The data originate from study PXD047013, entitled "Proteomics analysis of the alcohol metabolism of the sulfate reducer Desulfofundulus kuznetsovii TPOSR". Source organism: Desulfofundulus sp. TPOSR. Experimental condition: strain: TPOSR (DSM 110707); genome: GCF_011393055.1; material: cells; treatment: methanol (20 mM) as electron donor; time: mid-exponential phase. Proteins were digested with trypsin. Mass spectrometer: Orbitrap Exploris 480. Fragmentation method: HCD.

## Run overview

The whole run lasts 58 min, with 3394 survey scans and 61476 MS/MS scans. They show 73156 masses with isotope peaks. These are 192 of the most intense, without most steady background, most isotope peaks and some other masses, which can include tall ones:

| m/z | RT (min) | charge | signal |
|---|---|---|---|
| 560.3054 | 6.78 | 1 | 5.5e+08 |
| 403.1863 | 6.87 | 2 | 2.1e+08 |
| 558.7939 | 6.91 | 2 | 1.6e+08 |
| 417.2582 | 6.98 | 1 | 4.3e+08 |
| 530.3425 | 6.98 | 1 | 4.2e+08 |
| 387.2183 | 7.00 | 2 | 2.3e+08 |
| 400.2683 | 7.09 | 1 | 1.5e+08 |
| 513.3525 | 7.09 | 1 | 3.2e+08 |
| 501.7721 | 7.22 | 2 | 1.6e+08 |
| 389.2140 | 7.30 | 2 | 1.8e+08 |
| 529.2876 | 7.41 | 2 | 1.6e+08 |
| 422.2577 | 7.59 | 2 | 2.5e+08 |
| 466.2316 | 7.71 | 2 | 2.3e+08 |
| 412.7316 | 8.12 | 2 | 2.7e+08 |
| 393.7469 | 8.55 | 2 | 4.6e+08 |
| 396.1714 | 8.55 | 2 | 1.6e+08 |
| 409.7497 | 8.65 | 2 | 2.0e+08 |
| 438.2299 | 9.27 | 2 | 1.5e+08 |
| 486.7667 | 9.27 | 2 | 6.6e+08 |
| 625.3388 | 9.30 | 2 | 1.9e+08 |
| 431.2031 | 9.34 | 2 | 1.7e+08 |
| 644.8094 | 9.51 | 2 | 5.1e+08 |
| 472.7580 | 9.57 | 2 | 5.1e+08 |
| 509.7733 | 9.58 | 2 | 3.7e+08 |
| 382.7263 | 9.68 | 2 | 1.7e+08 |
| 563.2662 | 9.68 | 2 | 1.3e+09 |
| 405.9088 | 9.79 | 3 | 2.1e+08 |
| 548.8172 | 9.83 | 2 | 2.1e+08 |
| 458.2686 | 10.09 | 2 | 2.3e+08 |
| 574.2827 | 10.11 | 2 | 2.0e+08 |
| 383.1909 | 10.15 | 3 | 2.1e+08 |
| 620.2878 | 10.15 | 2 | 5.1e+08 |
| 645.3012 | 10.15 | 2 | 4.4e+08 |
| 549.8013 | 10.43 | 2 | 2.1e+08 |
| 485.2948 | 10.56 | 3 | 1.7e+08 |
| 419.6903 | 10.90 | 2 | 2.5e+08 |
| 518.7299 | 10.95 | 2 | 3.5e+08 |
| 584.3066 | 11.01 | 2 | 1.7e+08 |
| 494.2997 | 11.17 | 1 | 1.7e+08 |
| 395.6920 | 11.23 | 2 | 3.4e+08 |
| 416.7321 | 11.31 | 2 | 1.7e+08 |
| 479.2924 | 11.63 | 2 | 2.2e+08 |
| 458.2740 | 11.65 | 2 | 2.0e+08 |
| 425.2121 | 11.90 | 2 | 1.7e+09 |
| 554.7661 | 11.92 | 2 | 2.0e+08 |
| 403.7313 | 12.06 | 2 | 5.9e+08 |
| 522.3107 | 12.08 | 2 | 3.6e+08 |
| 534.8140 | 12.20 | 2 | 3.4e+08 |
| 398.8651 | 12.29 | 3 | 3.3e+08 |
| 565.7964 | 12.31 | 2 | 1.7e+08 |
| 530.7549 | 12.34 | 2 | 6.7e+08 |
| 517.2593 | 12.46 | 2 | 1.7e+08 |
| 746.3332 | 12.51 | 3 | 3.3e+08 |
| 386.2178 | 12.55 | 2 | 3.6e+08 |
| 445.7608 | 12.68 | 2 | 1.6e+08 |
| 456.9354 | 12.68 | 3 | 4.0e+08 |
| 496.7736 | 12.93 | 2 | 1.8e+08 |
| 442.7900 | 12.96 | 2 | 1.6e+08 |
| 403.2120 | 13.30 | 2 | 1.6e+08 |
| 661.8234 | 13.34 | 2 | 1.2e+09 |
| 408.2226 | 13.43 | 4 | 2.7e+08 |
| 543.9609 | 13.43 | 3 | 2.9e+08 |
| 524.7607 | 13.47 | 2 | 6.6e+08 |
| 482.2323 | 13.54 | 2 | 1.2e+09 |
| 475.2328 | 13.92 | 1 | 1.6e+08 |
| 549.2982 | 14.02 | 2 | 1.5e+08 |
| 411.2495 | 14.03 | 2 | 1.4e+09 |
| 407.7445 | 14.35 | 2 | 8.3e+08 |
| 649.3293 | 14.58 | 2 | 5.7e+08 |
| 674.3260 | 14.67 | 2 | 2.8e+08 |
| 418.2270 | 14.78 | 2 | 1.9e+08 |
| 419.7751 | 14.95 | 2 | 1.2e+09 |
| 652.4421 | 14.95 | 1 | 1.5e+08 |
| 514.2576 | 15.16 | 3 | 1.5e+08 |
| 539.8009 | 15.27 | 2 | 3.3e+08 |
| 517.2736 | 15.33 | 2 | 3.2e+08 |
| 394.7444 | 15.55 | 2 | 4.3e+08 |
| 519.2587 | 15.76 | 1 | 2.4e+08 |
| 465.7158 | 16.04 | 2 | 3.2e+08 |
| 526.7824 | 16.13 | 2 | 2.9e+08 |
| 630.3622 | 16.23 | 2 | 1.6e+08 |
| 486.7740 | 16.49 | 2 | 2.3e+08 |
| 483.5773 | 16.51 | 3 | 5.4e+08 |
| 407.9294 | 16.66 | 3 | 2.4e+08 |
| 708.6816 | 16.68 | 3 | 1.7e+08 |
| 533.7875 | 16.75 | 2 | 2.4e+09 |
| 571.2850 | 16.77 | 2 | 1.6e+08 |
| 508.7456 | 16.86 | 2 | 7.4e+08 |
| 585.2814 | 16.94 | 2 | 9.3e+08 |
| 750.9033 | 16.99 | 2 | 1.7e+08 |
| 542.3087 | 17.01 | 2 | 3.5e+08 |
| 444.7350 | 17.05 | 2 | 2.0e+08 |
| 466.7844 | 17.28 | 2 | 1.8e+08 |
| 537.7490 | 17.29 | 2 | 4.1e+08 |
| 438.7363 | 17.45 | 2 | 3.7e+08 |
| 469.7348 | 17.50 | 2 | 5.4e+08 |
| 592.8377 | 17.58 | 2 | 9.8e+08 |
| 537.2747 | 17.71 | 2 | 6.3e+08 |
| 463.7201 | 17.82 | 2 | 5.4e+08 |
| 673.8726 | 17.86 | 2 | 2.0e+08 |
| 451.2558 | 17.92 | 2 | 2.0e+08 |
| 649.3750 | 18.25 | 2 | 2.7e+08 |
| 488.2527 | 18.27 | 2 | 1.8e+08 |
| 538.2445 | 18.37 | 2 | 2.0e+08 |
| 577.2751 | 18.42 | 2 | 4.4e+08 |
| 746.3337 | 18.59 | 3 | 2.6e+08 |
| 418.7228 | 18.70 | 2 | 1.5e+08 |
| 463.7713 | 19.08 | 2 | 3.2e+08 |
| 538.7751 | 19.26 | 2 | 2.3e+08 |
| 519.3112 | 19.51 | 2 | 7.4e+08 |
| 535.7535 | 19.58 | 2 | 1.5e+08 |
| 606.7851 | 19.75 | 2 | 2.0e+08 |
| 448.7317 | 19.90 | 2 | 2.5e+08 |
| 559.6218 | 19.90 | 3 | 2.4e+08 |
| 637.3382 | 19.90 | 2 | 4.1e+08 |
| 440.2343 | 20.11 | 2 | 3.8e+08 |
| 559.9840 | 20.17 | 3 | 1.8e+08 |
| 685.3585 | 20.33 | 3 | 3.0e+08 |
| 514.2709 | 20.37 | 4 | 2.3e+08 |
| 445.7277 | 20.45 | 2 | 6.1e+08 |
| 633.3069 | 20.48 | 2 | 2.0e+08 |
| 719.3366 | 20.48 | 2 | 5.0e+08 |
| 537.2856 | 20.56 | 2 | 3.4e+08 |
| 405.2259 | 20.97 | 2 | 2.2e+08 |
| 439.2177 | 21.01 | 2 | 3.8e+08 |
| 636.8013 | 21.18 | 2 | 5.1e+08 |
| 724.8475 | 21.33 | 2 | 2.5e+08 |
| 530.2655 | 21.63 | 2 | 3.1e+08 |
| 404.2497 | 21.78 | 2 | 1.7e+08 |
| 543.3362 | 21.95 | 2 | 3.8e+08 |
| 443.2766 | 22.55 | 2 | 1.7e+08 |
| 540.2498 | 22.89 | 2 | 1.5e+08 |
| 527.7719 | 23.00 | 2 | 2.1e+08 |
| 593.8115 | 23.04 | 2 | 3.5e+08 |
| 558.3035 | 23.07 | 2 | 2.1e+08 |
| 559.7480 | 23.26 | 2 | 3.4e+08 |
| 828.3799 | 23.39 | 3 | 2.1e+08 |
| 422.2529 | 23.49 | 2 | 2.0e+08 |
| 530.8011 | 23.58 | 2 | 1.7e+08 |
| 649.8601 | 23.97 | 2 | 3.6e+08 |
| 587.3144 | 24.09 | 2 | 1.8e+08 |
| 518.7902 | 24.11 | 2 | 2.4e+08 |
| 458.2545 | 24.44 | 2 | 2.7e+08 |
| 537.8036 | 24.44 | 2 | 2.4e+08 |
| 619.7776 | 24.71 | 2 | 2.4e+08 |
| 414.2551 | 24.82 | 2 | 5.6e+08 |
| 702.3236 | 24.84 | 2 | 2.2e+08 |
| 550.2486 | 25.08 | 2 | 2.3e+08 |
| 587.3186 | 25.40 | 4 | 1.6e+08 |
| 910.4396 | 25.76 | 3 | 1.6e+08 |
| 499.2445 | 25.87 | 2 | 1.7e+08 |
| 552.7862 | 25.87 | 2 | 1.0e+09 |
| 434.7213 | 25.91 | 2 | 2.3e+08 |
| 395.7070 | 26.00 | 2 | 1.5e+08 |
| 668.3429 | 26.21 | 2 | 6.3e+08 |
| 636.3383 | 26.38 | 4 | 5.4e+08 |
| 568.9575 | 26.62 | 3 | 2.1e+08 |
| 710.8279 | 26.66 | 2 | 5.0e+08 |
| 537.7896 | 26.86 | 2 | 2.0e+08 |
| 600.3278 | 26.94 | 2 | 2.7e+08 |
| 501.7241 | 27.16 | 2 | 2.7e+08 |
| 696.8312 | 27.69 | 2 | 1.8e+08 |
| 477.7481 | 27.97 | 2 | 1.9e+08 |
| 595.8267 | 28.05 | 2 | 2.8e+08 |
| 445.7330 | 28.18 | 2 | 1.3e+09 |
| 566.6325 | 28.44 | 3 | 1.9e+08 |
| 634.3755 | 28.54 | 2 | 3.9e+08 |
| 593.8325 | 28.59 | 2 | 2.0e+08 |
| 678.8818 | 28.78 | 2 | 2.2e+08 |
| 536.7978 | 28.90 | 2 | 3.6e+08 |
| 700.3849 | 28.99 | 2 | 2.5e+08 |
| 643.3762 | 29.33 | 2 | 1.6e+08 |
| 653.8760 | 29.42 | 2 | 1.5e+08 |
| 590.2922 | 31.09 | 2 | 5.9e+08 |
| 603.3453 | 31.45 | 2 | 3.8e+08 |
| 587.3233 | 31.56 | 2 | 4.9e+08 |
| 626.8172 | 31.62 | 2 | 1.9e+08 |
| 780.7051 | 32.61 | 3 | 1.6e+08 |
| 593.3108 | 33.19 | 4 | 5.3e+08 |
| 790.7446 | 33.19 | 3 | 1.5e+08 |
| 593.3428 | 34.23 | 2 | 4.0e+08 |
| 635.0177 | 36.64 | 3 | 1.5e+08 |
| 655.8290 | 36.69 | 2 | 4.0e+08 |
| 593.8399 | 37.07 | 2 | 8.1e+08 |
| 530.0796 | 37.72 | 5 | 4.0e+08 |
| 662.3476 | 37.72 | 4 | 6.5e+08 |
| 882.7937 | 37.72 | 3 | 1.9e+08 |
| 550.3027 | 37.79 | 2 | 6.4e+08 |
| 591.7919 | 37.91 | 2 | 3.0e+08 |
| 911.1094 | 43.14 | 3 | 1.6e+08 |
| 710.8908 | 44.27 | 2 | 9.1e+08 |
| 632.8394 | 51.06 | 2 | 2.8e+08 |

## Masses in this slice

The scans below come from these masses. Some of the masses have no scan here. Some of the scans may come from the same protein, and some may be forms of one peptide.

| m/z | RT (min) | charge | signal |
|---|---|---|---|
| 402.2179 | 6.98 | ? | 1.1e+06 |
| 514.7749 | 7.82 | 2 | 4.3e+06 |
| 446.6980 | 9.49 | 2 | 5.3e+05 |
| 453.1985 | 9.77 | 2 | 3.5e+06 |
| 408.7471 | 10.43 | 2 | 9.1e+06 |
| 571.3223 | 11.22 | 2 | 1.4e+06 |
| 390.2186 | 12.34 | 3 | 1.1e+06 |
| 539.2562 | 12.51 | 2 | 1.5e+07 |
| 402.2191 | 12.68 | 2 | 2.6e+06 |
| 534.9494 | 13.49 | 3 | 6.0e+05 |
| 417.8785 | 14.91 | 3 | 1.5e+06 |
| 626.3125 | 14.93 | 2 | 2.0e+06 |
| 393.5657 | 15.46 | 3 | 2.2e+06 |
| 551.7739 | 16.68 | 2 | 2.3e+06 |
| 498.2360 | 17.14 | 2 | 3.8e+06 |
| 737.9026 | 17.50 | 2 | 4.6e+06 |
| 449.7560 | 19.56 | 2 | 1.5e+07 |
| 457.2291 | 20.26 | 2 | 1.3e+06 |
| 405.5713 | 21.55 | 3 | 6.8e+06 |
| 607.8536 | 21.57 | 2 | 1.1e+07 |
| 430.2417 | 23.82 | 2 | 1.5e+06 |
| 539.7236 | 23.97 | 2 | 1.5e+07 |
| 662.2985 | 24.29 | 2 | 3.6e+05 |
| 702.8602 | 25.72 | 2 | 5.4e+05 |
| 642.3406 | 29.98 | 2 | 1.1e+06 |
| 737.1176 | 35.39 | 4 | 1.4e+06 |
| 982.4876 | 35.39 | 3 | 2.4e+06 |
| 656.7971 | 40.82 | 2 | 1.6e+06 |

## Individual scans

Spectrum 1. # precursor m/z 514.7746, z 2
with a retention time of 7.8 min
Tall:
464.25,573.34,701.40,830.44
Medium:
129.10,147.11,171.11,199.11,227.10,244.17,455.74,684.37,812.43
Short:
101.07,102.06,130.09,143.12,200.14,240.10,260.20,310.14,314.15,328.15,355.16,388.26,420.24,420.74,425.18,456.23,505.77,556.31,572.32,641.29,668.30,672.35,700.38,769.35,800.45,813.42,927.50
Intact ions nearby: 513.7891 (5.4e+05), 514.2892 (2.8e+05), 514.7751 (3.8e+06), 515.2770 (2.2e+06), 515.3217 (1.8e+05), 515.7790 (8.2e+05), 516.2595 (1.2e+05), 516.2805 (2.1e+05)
Hits:
* TPEQGQQIK (99%)
From: DUF2680 domain-containing protein (SAMN02745219_00700, A0A1M6CJ99, Desulfofundulus thermosubterraneus)
Fragment ions:
464.25 y8^2+
830.44 y7
701.40 y6
573.34 y5
199.11 b2
171.11 a2
147.11 y1
129.10 y1-H2O
684.37 y6-NH3
227.10 PE internal
455.74 y8-NH3^2+
812.43 y7-H2O
927.50 y8
505.77 precursor-H2O^2+
101.07 immonium Q
769.35 b7
130.09 y1-NH3
328.15 b3
260.20 y2
813.42 y7-NH3
355.16 PEQ internal
314.15 QGQ internal
668.30 PEQGQQ internal
388.26 y3
102.06 immonium E
310.14 b3-H2O
641.29 b6
556.31 y5-NH3

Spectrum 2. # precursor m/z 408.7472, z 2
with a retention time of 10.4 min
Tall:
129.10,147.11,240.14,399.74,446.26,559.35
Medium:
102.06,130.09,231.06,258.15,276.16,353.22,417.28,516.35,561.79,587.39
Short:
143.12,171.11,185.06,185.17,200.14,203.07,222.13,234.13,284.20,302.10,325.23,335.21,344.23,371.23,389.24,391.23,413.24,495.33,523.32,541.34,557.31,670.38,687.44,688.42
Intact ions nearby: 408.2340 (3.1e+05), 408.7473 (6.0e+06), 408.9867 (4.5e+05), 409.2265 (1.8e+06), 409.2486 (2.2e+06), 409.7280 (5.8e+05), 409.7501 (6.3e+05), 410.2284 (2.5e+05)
Hits:
* EKLGIEK (75%)
Fragment ions:
129.10 y1-H2O
399.74 precursor-H2O^2+
559.35 y5
446.26 y4
240.14 b2-H2O
147.11 y1
130.09 y1-NH3
258.15 b2
276.16 y2
353.22 b3-H2O
102.06 a1
344.23 y6^2+
523.32 b5-H2O
389.24 y3
143.12 LG-CO internal
687.44 y6
413.24 LGIE internal
670.38 b6
171.11 LG internal
371.23 b3
541.34 b5
284.20 LGI internal

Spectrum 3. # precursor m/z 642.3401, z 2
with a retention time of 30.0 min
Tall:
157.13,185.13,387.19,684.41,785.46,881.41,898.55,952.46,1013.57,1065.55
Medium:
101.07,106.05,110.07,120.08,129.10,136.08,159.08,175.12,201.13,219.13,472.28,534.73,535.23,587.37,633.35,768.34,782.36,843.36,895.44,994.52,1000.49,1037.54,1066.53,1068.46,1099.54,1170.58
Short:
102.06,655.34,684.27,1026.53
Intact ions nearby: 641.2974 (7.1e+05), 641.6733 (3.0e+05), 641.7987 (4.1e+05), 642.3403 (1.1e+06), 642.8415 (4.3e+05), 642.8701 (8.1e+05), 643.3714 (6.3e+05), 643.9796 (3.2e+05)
Hits:
* IAVDMVHEGLIS (99%)
From: Pyruvate, phosphate dikinase (SAMN02745219_00017, A0A1M6A5N3, Desulfofundulus thermosubterraneus)
Fragment ions:
185.13 b2
1065.55 b10
157.13 a2
952.46 b9
1099.54 y10
895.44 b8
1000.49 y9
1170.58 y11
106.05 y1
201.13 y2-H2O
110.07 immonium H
219.13 y2
655.34 y6
102.06 immonium E

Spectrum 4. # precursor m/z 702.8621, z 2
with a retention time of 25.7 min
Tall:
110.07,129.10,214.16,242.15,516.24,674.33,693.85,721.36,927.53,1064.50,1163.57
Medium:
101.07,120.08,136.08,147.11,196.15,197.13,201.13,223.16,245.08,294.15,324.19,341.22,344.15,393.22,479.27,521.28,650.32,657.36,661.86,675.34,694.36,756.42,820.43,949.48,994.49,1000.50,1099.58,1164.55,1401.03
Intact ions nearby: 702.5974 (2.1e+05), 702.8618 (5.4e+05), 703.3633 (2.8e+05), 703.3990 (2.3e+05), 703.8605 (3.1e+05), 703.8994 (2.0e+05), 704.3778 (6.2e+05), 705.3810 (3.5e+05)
Hits:
* QLVDEVAEQVM[Oxidation]K (99%)
From: Pyruvate, phosphate dikinase (SAMN02745219_00017, A0A1M6A5N3, Desulfofundulus thermosubterraneus)
Fragment ions:
129.10 y1-H2O
721.36 y6
1064.50 y9
693.85 precursor-H2O^2+
1163.57 y10
214.16 a2
242.15 b2
1000.50 y9-CH4SO
820.43 y7
657.36 y6-CH4SO
521.28 y4
324.19 b3-NH3
101.07 a1
949.48 y8
147.11 y1
344.15 VDE internal
650.32 y5
294.15 y2
1099.58 y10-CH4SO
341.22 b3
994.49 b9-H2O
393.22 y3

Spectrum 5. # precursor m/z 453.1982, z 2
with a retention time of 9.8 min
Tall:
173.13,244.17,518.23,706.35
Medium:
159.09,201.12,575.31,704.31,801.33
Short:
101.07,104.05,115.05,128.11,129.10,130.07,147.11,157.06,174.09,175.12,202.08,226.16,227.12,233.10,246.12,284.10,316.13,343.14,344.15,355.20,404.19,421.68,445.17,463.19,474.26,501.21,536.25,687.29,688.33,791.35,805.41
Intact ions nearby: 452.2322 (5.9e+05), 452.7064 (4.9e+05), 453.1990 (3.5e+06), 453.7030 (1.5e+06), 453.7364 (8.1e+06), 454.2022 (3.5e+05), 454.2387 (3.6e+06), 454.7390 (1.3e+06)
Hits:
* NSWNNDR (99%)
From: Pyruvate, phosphate dikinase (SAMN02745219_00017, A0A1M6A5N3, Desulfofundulus thermosubterraneus)
Fragment ions:
518.23 y4
704.31 y5
159.09 immonium W
174.09 a2
791.35 y6
175.12 y1
202.08 b2
501.21 y4-NH3
404.19 y3
344.15 y5-NH3^2+
687.29 y5-NH3

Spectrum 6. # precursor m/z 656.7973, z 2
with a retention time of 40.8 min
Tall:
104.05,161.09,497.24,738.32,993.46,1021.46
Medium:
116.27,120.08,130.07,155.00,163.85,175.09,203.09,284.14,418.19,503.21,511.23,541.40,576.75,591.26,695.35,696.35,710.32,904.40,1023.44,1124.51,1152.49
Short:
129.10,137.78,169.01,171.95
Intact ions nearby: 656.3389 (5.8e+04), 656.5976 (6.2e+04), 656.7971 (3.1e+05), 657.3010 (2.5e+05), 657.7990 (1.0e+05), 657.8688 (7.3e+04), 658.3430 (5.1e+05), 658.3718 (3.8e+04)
Hits:
* GFDRDFPWMAA (99%)
From: SEC-C motif-containing protein (SAMN02745219_03519, A0A1M6MT38, Desulfofundulus thermosubterraneus)
Fragment ions:
1021.46 b8
104.05 immonium M
738.32 b6
161.09 y2
993.46 y8
497.24 y8^2+
1152.49 b9
1124.51 a9
511.23 b8^2+
120.08 immonium F
418.19 b7^2+
284.14 PW internal
175.09 MA-CO internal
203.09 MA internal
591.26 b5
576.75 b9^2+

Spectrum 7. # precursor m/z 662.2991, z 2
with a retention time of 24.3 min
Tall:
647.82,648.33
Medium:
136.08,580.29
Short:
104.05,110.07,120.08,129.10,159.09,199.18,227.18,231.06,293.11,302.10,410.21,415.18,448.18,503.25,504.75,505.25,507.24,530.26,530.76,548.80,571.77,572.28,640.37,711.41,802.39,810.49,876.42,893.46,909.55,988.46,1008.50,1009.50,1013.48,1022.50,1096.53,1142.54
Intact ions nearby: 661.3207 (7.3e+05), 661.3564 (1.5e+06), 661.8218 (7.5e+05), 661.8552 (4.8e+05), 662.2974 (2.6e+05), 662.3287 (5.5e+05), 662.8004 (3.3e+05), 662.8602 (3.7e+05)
Hits:
* DDAEGKFLHEY (85%)
From: Pyruvate, phosphate dikinase (SAMN02745219_00017, A0A1M6A5N3, Desulfofundulus thermosubterraneus)
Fragment ions:
136.08 immonium Y
110.07 immonium H
893.46 y7
231.06 b2
293.11 y2-H2O
571.77 b10^2+
120.08 immonium F
448.18 y3
1022.50 y8
1013.48 b9
410.21 y6-NH3^2+
507.24 b9^2+
302.10 b3
876.42 b8

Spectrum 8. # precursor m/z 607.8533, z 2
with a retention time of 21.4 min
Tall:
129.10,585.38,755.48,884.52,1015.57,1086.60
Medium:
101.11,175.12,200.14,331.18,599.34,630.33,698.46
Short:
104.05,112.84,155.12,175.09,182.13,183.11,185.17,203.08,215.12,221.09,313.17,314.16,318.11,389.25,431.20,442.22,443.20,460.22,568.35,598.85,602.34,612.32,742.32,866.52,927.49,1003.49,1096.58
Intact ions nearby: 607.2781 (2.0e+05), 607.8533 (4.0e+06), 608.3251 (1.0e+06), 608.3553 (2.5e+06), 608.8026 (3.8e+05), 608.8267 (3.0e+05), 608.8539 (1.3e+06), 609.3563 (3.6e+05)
Hits:
* KAMEGLPVTIR (99%)
From: Pyruvate, phosphate dikinase (SAMN02745219_00017, A0A1M6A5N3, Desulfofundulus thermosubterraneus)
Fragment ions:
1015.57 y9
1086.60 y10
585.38 y5
755.48 y7
884.52 y8
599.34 precursor-NH3^2+
630.33 b6
175.12 y1
200.14 b2
698.46 y6
101.11 a1
331.18 b3
598.85 precursor-H2O^2+
313.17 b3-H2O
183.11 b2-NH3
602.34 a6
460.22 b4
182.13 b2-H2O
442.22 b4-H2O
568.35 y5-NH3
389.25 y3
318.11 MEG internal
314.16 b3-NH3
612.32 b6-H2O
104.05 immonium M
866.52 y8-H2O
431.20 MEGL internal
443.20 b4-NH3

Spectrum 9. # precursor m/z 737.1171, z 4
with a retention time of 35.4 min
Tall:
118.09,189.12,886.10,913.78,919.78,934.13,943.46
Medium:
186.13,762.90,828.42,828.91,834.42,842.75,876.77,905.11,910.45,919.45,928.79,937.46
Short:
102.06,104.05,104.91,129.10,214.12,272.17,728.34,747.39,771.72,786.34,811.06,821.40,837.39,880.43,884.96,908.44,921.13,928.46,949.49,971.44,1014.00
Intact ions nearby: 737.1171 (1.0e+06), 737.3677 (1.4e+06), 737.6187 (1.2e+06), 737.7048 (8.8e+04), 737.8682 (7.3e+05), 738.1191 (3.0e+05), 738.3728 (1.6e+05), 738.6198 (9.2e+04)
Hits:
* NVDGREDVLERLQMLEEERTNETAV (90%)
From: SEC-C motif-containing protein (SAMN02745219_03519, A0A1M6MT38, Desulfofundulus thermosubterraneus)
Fragment ions:
943.46 b24^3+
919.78 b23^3+
118.09 y1
886.10 b22^3+
189.12 y2
186.13 a2
828.42 b14^2+
762.90 b13^2+
919.45 y8
884.96 b15^2+
214.12 b2
1014.00 b17^2+
102.06 immonium E
786.34 b7
104.05 immonium M

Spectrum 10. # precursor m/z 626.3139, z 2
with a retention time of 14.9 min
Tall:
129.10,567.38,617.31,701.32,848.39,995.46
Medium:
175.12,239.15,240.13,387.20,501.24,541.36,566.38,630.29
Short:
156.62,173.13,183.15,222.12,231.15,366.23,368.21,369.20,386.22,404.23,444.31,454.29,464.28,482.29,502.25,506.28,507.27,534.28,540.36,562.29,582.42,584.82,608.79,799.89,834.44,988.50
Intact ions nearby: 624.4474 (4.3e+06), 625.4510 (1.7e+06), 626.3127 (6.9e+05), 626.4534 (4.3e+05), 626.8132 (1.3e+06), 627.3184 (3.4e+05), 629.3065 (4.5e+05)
Hits:
* QKFFAENPDR (99%)
From: DUF2680 domain-containing protein (SAMN02745219_00700, A0A1M6CJ99, Desulfofundulus thermosubterraneus)
Fragment ions:
995.46 y8
848.39 y7
617.31 precursor-H2O^2+
701.32 y6
239.15 b2-H2O
240.13 b2-NH3
387.20 y3
630.29 y5
175.12 y1
501.24 y4
404.23 b3
369.20 y3-H2O
562.29 y9^2+
534.28 b4-NH3
386.22 b3-H2O

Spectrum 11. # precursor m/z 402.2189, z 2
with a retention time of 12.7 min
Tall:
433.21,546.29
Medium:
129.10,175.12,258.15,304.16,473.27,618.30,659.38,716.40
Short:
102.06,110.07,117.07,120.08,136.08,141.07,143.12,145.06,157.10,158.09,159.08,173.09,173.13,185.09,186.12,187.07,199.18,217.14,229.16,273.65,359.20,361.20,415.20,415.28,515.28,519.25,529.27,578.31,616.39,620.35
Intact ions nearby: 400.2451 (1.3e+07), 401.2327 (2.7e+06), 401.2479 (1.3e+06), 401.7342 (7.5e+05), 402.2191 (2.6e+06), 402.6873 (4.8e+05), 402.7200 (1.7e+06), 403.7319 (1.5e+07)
Hits:
* SGIIEER (99%)
From: Chorismate dehydratase (mqnA, A0A1M6J657, Desulfofundulus thermosubterraneus)
Fragment ions:
546.29 y4
433.21 y3
304.16 y2
175.12 y1
659.38 y5
716.40 y6
258.15 b3
145.06 b2
117.07 a2
102.06 immonium E
273.65 y4^2+
158.09 y1-NH3
415.20 y3-H2O
529.27 y4-NH3

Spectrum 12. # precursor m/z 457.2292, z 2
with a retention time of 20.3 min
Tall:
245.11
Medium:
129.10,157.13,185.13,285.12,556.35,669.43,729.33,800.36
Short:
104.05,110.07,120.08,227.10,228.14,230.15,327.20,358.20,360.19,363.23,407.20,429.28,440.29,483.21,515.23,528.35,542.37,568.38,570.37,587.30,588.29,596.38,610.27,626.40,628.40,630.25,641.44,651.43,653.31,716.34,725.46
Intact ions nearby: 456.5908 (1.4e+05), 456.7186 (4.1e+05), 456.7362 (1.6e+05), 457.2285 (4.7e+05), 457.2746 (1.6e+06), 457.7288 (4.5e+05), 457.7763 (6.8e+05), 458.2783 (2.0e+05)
Compared with scan 3, the neutral mass is about 370.22 Da lighter. Recurring here: scan 3's b2. Shifted by that mass: that scan's y6 to 285.12 (y2 here), y9 to 630.25 (y5 here), y10 to 729.33 (y6 here), y11 to 800.36 (y7 here).
Hits:
* IAVDMVHE (99%)
From: Pyruvate, phosphate dikinase (SAMN02745219_00017, A0A1M6A5N3, Desulfofundulus thermosubterraneus)
Fragment ions:
285.12 y2
729.33 y6
157.13 a2
800.36 y7
185.13 b2
630.25 y5
110.07 immonium H
515.23 y4
483.21 DMVH internal
104.05 immonium M

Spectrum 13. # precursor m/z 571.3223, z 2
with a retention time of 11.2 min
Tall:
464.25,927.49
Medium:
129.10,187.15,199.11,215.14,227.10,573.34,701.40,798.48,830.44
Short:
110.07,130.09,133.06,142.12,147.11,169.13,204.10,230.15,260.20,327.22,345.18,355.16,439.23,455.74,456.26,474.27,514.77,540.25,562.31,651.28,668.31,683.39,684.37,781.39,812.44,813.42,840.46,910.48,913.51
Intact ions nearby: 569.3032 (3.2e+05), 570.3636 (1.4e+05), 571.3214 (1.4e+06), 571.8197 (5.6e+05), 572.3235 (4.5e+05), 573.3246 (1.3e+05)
Compared with scan 1, this peptide measures about 113.10 Da heavier. Shared peaks include scan 1's y1, y2, y5, y6, y7, y8 and y8^2+.
Hits:
* LTPEQGQQIK (90%)
From: DUF2680 domain-containing protein (SAMN02745219_00700, A0A1M6CJ99, Desulfofundulus thermosubterraneus)
Fragment ions:
464.25 y8^2+
927.49 y8
701.40 y6
187.15 a2
830.44 y7
227.10 PE internal
573.34 y5
129.10 y1-H2O
199.11 TP internal
215.14 b2
147.11 y1
668.31 PEQGQQ internal
684.37 y6-NH3
355.16 PEQ internal
514.77 y9^2+
455.74 y8-NH3^2+
130.09 y1-NH3
260.20 y2
562.31 precursor-H2O^2+
540.25 PEQGQ internal
813.42 y7-NH3
812.44 y7-H2O

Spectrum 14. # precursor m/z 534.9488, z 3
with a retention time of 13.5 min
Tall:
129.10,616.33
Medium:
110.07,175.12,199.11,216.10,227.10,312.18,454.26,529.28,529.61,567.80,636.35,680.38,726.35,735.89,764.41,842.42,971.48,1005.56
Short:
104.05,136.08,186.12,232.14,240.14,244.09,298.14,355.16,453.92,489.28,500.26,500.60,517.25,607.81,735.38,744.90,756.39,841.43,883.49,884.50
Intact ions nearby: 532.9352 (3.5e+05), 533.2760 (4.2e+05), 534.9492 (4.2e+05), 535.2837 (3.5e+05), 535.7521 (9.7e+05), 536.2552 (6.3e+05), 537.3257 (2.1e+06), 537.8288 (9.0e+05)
Hits:
* NEKPEGALQFKEGR (99%)
From: Uncharacterized conserved protein, DUF169 family (SAMN02745219_02339, A0A1M6IIP1, Desulfofundulus thermosubterraneus)
Fragment ions:
616.33 y11^2+
636.35 y5
227.10 PE internal
764.41 y6
199.11 PE-CO internal
1005.56 y9
735.89 y13-H2O^2+
175.12 y1
454.26 y12^3+ isotope
680.38 y12^2+
216.10 a2
726.35 b7
567.80 y10^2+
355.16 b3-NH3
453.92 y12^3+
244.09 b2
489.28 y4
232.14 y2
744.90 y13^2+
607.81 y11-NH3^2+

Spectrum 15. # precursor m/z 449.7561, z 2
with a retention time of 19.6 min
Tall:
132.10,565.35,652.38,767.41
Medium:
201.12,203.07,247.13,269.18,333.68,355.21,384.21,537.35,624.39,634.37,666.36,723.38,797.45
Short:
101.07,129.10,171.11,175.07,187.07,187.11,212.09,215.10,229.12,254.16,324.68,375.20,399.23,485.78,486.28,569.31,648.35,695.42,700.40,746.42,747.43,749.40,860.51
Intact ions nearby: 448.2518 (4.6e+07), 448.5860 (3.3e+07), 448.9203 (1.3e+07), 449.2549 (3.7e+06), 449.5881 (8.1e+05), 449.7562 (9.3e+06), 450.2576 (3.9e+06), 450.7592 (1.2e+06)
Hits:
* TPRPISDL (99%)
From: Pyruvate, phosphate dikinase (SAMN02745219_00017, A0A1M6A5N3, Desulfofundulus thermosubterraneus)
Fragment ions:
767.41 b7
132.10 y1
565.35 b5
652.38 b6
247.13 y2
537.35 a5
797.45 y7
203.07 SD internal
666.36 PRPISD internal
384.21 b7^2+
355.21 b3
634.37 b6-H2O
201.12 IS internal
624.39 a6
700.40 y6
375.20 b7-H2O^2+
399.23 y7^2+
749.40 b7-H2O
229.12 y2-H2O
171.11 a2
175.07 SD-CO internal
254.16 PR internal

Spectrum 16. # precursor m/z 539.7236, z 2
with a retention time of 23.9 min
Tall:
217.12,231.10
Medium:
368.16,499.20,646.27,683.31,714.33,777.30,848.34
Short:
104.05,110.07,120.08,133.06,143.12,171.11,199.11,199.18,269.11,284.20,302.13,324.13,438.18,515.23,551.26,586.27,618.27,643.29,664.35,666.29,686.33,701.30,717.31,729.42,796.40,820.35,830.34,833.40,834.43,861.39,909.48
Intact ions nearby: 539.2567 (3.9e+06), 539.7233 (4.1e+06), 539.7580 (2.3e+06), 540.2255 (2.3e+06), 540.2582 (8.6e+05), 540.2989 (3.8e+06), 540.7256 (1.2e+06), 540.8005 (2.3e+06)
Hits:
* TEHMFMAPD (99%)
From: Pyruvate, phosphate dikinase (SAMN02745219_00017, A0A1M6A5N3, Desulfofundulus thermosubterraneus)
Fragment ions:
231.10 b2
368.16 b3
646.27 b5
777.30 b6
848.34 b7
499.20 b4
120.08 immonium F
110.07 immonium H
302.13 y3
618.27 a5
104.05 immonium M
269.11 HM internal
830.34 b7-H2O
820.35 a7

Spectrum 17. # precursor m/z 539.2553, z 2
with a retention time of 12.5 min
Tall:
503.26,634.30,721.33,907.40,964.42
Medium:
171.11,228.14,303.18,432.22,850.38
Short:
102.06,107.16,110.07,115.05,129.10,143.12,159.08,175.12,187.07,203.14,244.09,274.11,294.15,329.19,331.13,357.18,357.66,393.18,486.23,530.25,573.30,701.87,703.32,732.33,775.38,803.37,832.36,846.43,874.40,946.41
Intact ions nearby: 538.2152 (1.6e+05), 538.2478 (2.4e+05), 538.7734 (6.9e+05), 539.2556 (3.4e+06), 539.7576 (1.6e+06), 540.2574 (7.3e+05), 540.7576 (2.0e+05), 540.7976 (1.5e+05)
Hits:
* LGGESMAEGAR (99%)
From: Acetyltransferase (SAMN02745219_01243, A0A1M6ELP2, Desulfofundulus thermosubterraneus)
Fragment ions:
964.42 y10
721.33 y7
907.40 y9
503.26 y5
634.30 y6
171.11 b2
303.18 y3
432.22 y4
228.14 b3
850.38 y8
187.07 GE internal
143.12 a2
244.09 GGE internal
329.19 a4
175.12 y1
946.41 y10-H2O
357.18 b4
102.06 immonium E
115.05 GG internal
274.11 GES internal
331.13 GGES internal
703.32 y7-H2O
159.08 GE-CO internal
530.25 precursor-H2O^2+

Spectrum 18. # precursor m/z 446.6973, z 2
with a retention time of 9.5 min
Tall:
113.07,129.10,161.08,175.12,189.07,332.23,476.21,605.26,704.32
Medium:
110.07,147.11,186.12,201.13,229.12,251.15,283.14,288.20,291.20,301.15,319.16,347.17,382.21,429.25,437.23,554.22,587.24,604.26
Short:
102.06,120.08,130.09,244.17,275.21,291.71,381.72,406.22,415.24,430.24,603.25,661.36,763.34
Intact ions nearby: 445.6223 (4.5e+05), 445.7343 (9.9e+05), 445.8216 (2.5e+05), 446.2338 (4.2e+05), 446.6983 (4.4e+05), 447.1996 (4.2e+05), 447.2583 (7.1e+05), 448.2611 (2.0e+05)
Hits:
* GMVEEGDR (99%)
From: SEC-C motif-containing protein (SAMN02745219_03519, A0A1M6MT38, Desulfofundulus thermosubterraneus)
Fragment ions:
605.26 y5
704.32 y6
476.21 y4
189.07 b2
161.08 a2
175.12 y1
347.17 y3
587.24 y5-H2O
102.06 immonium E
603.25 b6

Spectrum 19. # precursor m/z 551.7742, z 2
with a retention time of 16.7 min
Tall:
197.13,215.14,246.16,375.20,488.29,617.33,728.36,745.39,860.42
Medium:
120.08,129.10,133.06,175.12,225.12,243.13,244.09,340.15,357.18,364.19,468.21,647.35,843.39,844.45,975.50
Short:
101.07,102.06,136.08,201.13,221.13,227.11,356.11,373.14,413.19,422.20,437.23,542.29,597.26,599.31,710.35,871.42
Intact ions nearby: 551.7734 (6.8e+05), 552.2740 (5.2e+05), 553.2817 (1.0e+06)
Hits:
* ELDQEIEAR (99%)
From: Universal stress protein (GFC01_11310, A0A6N7IRS8, Desulfofundulus thermobenzoicus)
Fragment ions:
860.42 y7
215.14 a2
617.33 y5
488.29 y4
375.20 y3
745.39 y6
246.16 y2
340.15 b3-H2O
225.12 b2-H2O
244.09 DQ internal
175.12 y1
243.13 b2
364.19 y6-H2O^2+
843.39 y7-NH3
468.21 b4-H2O
373.14 DQE internal
102.06 a1
422.20 y7-NH3^2+
101.07 immonium Q
597.26 b5-H2O
599.31 y5-H2O

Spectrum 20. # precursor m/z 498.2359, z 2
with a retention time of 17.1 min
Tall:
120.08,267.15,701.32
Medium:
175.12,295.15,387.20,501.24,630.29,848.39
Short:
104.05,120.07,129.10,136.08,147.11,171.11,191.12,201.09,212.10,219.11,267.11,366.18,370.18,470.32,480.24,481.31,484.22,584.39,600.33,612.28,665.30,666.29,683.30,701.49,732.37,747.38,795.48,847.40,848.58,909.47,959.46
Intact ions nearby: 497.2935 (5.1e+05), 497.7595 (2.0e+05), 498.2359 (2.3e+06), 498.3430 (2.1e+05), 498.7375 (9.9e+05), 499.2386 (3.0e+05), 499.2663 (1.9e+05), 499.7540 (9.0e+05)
Relative to scan 10, this peptide measures about 256.16 Da lighter. The peaks in common include that scan's y1, y3, y4, y5, y6 and y7.
Hits:
* FFAENPDR (99%)
From: DUF2680 domain-containing protein (SAMN02745219_00700, A0A1M6CJ99, Desulfofundulus thermosubterraneus)
Fragment ions:
120.08 immonium F
701.32 y6
267.15 a2
848.39 y7
501.24 y4
630.29 y5
295.15 b2
175.12 y1
387.20 y3
370.18 y3-NH3
191.12 FA-CO internal
219.11 FA internal
484.22 y4-NH3
201.09 AE internal
612.28 y5-H2O
366.18 b3
212.10 NP internal

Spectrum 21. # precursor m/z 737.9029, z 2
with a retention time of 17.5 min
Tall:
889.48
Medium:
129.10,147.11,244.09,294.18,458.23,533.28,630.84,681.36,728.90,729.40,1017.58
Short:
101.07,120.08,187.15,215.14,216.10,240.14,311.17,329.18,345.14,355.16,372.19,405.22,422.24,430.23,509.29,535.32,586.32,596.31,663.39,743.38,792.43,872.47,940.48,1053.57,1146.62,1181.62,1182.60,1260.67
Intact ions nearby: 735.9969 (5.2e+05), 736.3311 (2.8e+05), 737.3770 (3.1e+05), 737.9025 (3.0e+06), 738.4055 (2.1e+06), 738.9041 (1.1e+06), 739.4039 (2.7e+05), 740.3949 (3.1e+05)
Hits:
* LTNEKPEGALQFK (99%)
From: Uncharacterized conserved protein, DUF169 family (SAMN02745219_02339, A0A1M6IIP1, Desulfofundulus thermosubterraneus)
Fragment ions:
889.48 y8
129.10 y1-H2O
294.18 y2
1017.58 y9
681.36 y12^2+
458.23 b4
630.84 y11^2+
244.09 NE internal
147.11 y1
729.40 precursor-NH3^2+
728.90 precursor-H2O^2+
120.08 immonium F
663.39 y6
311.17 b3-H2O
1181.62 b11
1053.57 b10
1260.67 y11
187.15 a2
329.18 b3
940.48 b9
422.24 y3
596.31 PEGALQ internal
345.14 TNE internal
355.16 PEGA internal
215.14 b2
430.23 a4
509.29 y9^2+
1146.62 y10
535.32 y4
216.10 TN internal
405.22 y3-NH3
372.19 NEK internal
586.32 b5
101.07 immonium Q
792.43 y7

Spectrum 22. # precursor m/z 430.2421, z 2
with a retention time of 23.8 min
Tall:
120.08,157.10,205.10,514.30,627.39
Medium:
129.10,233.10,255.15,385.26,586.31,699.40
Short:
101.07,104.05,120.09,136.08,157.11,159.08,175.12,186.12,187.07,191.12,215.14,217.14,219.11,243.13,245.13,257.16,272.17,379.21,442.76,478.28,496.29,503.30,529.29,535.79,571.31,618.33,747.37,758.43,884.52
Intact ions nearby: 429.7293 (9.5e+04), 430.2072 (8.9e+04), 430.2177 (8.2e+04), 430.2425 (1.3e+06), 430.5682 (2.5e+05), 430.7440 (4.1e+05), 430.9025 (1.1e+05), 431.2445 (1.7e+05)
Hits:
* TMIEIPR (99%)
From: Pyruvate, phosphate dikinase (SAMN02745219_00017, A0A1M6A5N3, Desulfofundulus thermosubterraneus)
Fragment ions:
627.39 y5
205.10 a2
514.30 y4
233.10 b2
385.26 y3
255.15 y2-NH3
272.17 y2
758.43 y6
215.14 IE-CO internal
175.12 y1
243.13 IE internal
217.14 MI-CO internal
496.29 y4-H2O
104.05 immonium M
245.13 MI internal

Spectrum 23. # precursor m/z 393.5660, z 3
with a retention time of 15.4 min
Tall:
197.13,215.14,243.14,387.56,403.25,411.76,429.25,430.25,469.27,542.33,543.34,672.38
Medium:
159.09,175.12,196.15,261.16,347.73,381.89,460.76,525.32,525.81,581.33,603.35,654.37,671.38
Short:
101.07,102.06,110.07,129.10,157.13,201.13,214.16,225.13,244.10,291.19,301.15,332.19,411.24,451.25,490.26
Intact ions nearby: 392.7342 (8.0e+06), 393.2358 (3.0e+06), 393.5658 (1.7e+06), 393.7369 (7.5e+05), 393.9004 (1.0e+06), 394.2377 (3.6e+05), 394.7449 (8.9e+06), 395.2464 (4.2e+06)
Hits:
* QLDQLLHRR (99%)
From: Pyruvate, phosphate dikinase (SAMN02745219_00017, A0A1M6A5N3, Desulfofundulus thermosubterraneus)
Fragment ions:
387.56 precursor-H2O^3+
469.27 y7^2+
403.25 y6-NH3^2+
411.76 y6^2+
175.12 y1
525.81 y8^2+
347.73 y5^2+
460.76 y7-NH3^2+
291.19 y4^2+
101.07 a1
110.07 immonium H
225.13 b2-NH3
214.16 a2
451.25 y3-NH3

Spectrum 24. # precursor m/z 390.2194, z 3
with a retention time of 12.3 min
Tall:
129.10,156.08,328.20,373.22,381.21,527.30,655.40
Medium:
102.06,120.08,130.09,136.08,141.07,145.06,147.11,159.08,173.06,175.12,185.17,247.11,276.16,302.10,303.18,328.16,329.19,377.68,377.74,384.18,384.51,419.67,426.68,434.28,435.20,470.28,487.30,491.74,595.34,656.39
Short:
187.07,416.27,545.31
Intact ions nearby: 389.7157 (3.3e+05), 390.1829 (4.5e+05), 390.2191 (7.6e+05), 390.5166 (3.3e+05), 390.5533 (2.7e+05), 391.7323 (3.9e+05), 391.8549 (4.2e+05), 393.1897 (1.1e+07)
Hits:
* DGELVKGPPTR (99%)
From: Chorismate dehydratase (mqnA, A0A1M6J657, Desulfofundulus thermosubterraneus)
Fragment ions:
527.30 y5
373.22 y3
328.20 y6^2+
655.40 y6
175.12 y1
470.28 y4
145.06 a2
434.28 y8^2+
102.06 immonium E
302.10 b3
173.06 b2
159.08 GE-CO internal
377.74 y7^2+
187.07 GE internal

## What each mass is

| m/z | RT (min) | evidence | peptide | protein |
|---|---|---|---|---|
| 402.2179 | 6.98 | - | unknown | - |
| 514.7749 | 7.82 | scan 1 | TPEQGQQIK | DUF2680 domain-containing protein (A0A1M6CJ99) |
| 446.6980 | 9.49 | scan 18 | GMVEEGDR | SEC-C motif-containing protein (A0A1M6MT38) |
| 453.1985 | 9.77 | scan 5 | NSWNNDR | Pyruvate, phosphate dikinase (A0A1M6A5N3) |
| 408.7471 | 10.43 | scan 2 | EKLGIEK (uncertain) | - |
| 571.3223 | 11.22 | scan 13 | LTPEQGQQIK | DUF2680 domain-containing protein (A0A1M6CJ99) |
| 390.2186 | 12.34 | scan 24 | DGELVKGPPTR | mqnA |
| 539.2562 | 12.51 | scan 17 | LGGESMAEGAR | Acetyltransferase (A0A1M6ELP2) |
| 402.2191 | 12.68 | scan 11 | SGIIEER | mqnA |
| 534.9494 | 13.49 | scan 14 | NEKPEGALQFKEGR | Uncharacterized conserved protein, DUF169 family (A0A1M6IIP1) |
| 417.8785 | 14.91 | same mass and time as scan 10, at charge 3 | QKFFAENPDR | DUF2680 domain-containing protein (A0A1M6CJ99) |
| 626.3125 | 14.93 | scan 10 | QKFFAENPDR | DUF2680 domain-containing protein (A0A1M6CJ99) |
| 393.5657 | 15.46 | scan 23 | QLDQLLHRR | Pyruvate, phosphate dikinase (A0A1M6A5N3) |
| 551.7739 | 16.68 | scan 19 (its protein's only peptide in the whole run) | ELDQEIEAR | Universal stress protein (A0A6N7IRS8) (rests on one peptide) |
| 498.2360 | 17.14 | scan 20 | FFAENPDR | DUF2680 domain-containing protein (A0A1M6CJ99) |
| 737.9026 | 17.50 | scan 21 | LTNEKPEGALQFK | Uncharacterized conserved protein, DUF169 family (A0A1M6IIP1) |
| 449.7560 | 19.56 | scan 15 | TPRPISDL | Pyruvate, phosphate dikinase (A0A1M6A5N3) |
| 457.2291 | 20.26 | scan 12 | IAVDMVHE | Pyruvate, phosphate dikinase (A0A1M6A5N3) |
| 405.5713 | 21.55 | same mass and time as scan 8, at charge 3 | KAMEGLPVTIR | Pyruvate, phosphate dikinase (A0A1M6A5N3) |
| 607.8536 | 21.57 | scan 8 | KAMEGLPVTIR | Pyruvate, phosphate dikinase (A0A1M6A5N3) |
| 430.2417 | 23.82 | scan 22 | TMIEIPR | Pyruvate, phosphate dikinase (A0A1M6A5N3) |
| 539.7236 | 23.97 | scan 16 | TEHMFMAPD | Pyruvate, phosphate dikinase (A0A1M6A5N3) |
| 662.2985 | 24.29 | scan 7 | DDAEGKFLHEY | Pyruvate, phosphate dikinase (A0A1M6A5N3) |
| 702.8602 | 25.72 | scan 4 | QLVDEVAEQVM[Oxidation]K | Pyruvate, phosphate dikinase (A0A1M6A5N3) |
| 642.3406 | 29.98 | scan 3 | IAVDMVHEGLIS | Pyruvate, phosphate dikinase (A0A1M6A5N3) |
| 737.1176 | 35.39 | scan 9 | NVDGREDVLERLQMLEEERTNETAV | SEC-C motif-containing protein (A0A1M6MT38) |
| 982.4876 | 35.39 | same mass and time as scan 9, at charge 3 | NVDGREDVLERLQMLEEERTNETAV | SEC-C motif-containing protein (A0A1M6MT38) |
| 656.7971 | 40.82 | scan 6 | GFDRDFPWMAA | SEC-C motif-containing protein (A0A1M6MT38) |

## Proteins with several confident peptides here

- Scans 1, 10, 13 and 20: 4 peptides of DUF2680 domain-containing protein (SAMN02745219_00700, A0A1M6CJ99, Desulfofundulus thermosubterraneus). These scans cover residues 62-71 and 78-87 of its 133 residues.
- Scans 3, 4, 5, 7, 8, 12, 15, 16, 22 and 23: 10 peptides of Pyruvate, phosphate dikinase (SAMN02745219_00017, A0A1M6A5N3, Desulfofundulus thermosubterraneus). These scans cover residues 213-219, 287-294, 349-360, 372-380, 560-568, 605-615, 724-735, 747-753 and 785-795 of its 880 residues.
- Scans 6, 9 and 18: 3 peptides of SEC-C motif-containing protein (SAMN02745219_03519, A0A1M6MT38, Desulfofundulus thermosubterraneus). These scans cover residues 87-97, 227-234 and 283-307 of its 307 residues.
- Scans 11 and 24: 2 peptides of Chorismate dehydratase (mqnA, A0A1M6J657, Desulfofundulus thermosubterraneus). These scans cover residues 29-39 and 265-271 of its 284 residues.
- Scans 14 and 21: 2 peptides of Uncharacterized conserved protein, DUF169 family (SAMN02745219_02339, A0A1M6IIP1, Desulfofundulus thermosubterraneus). These scans cover residues 20-35 of its 264 residues.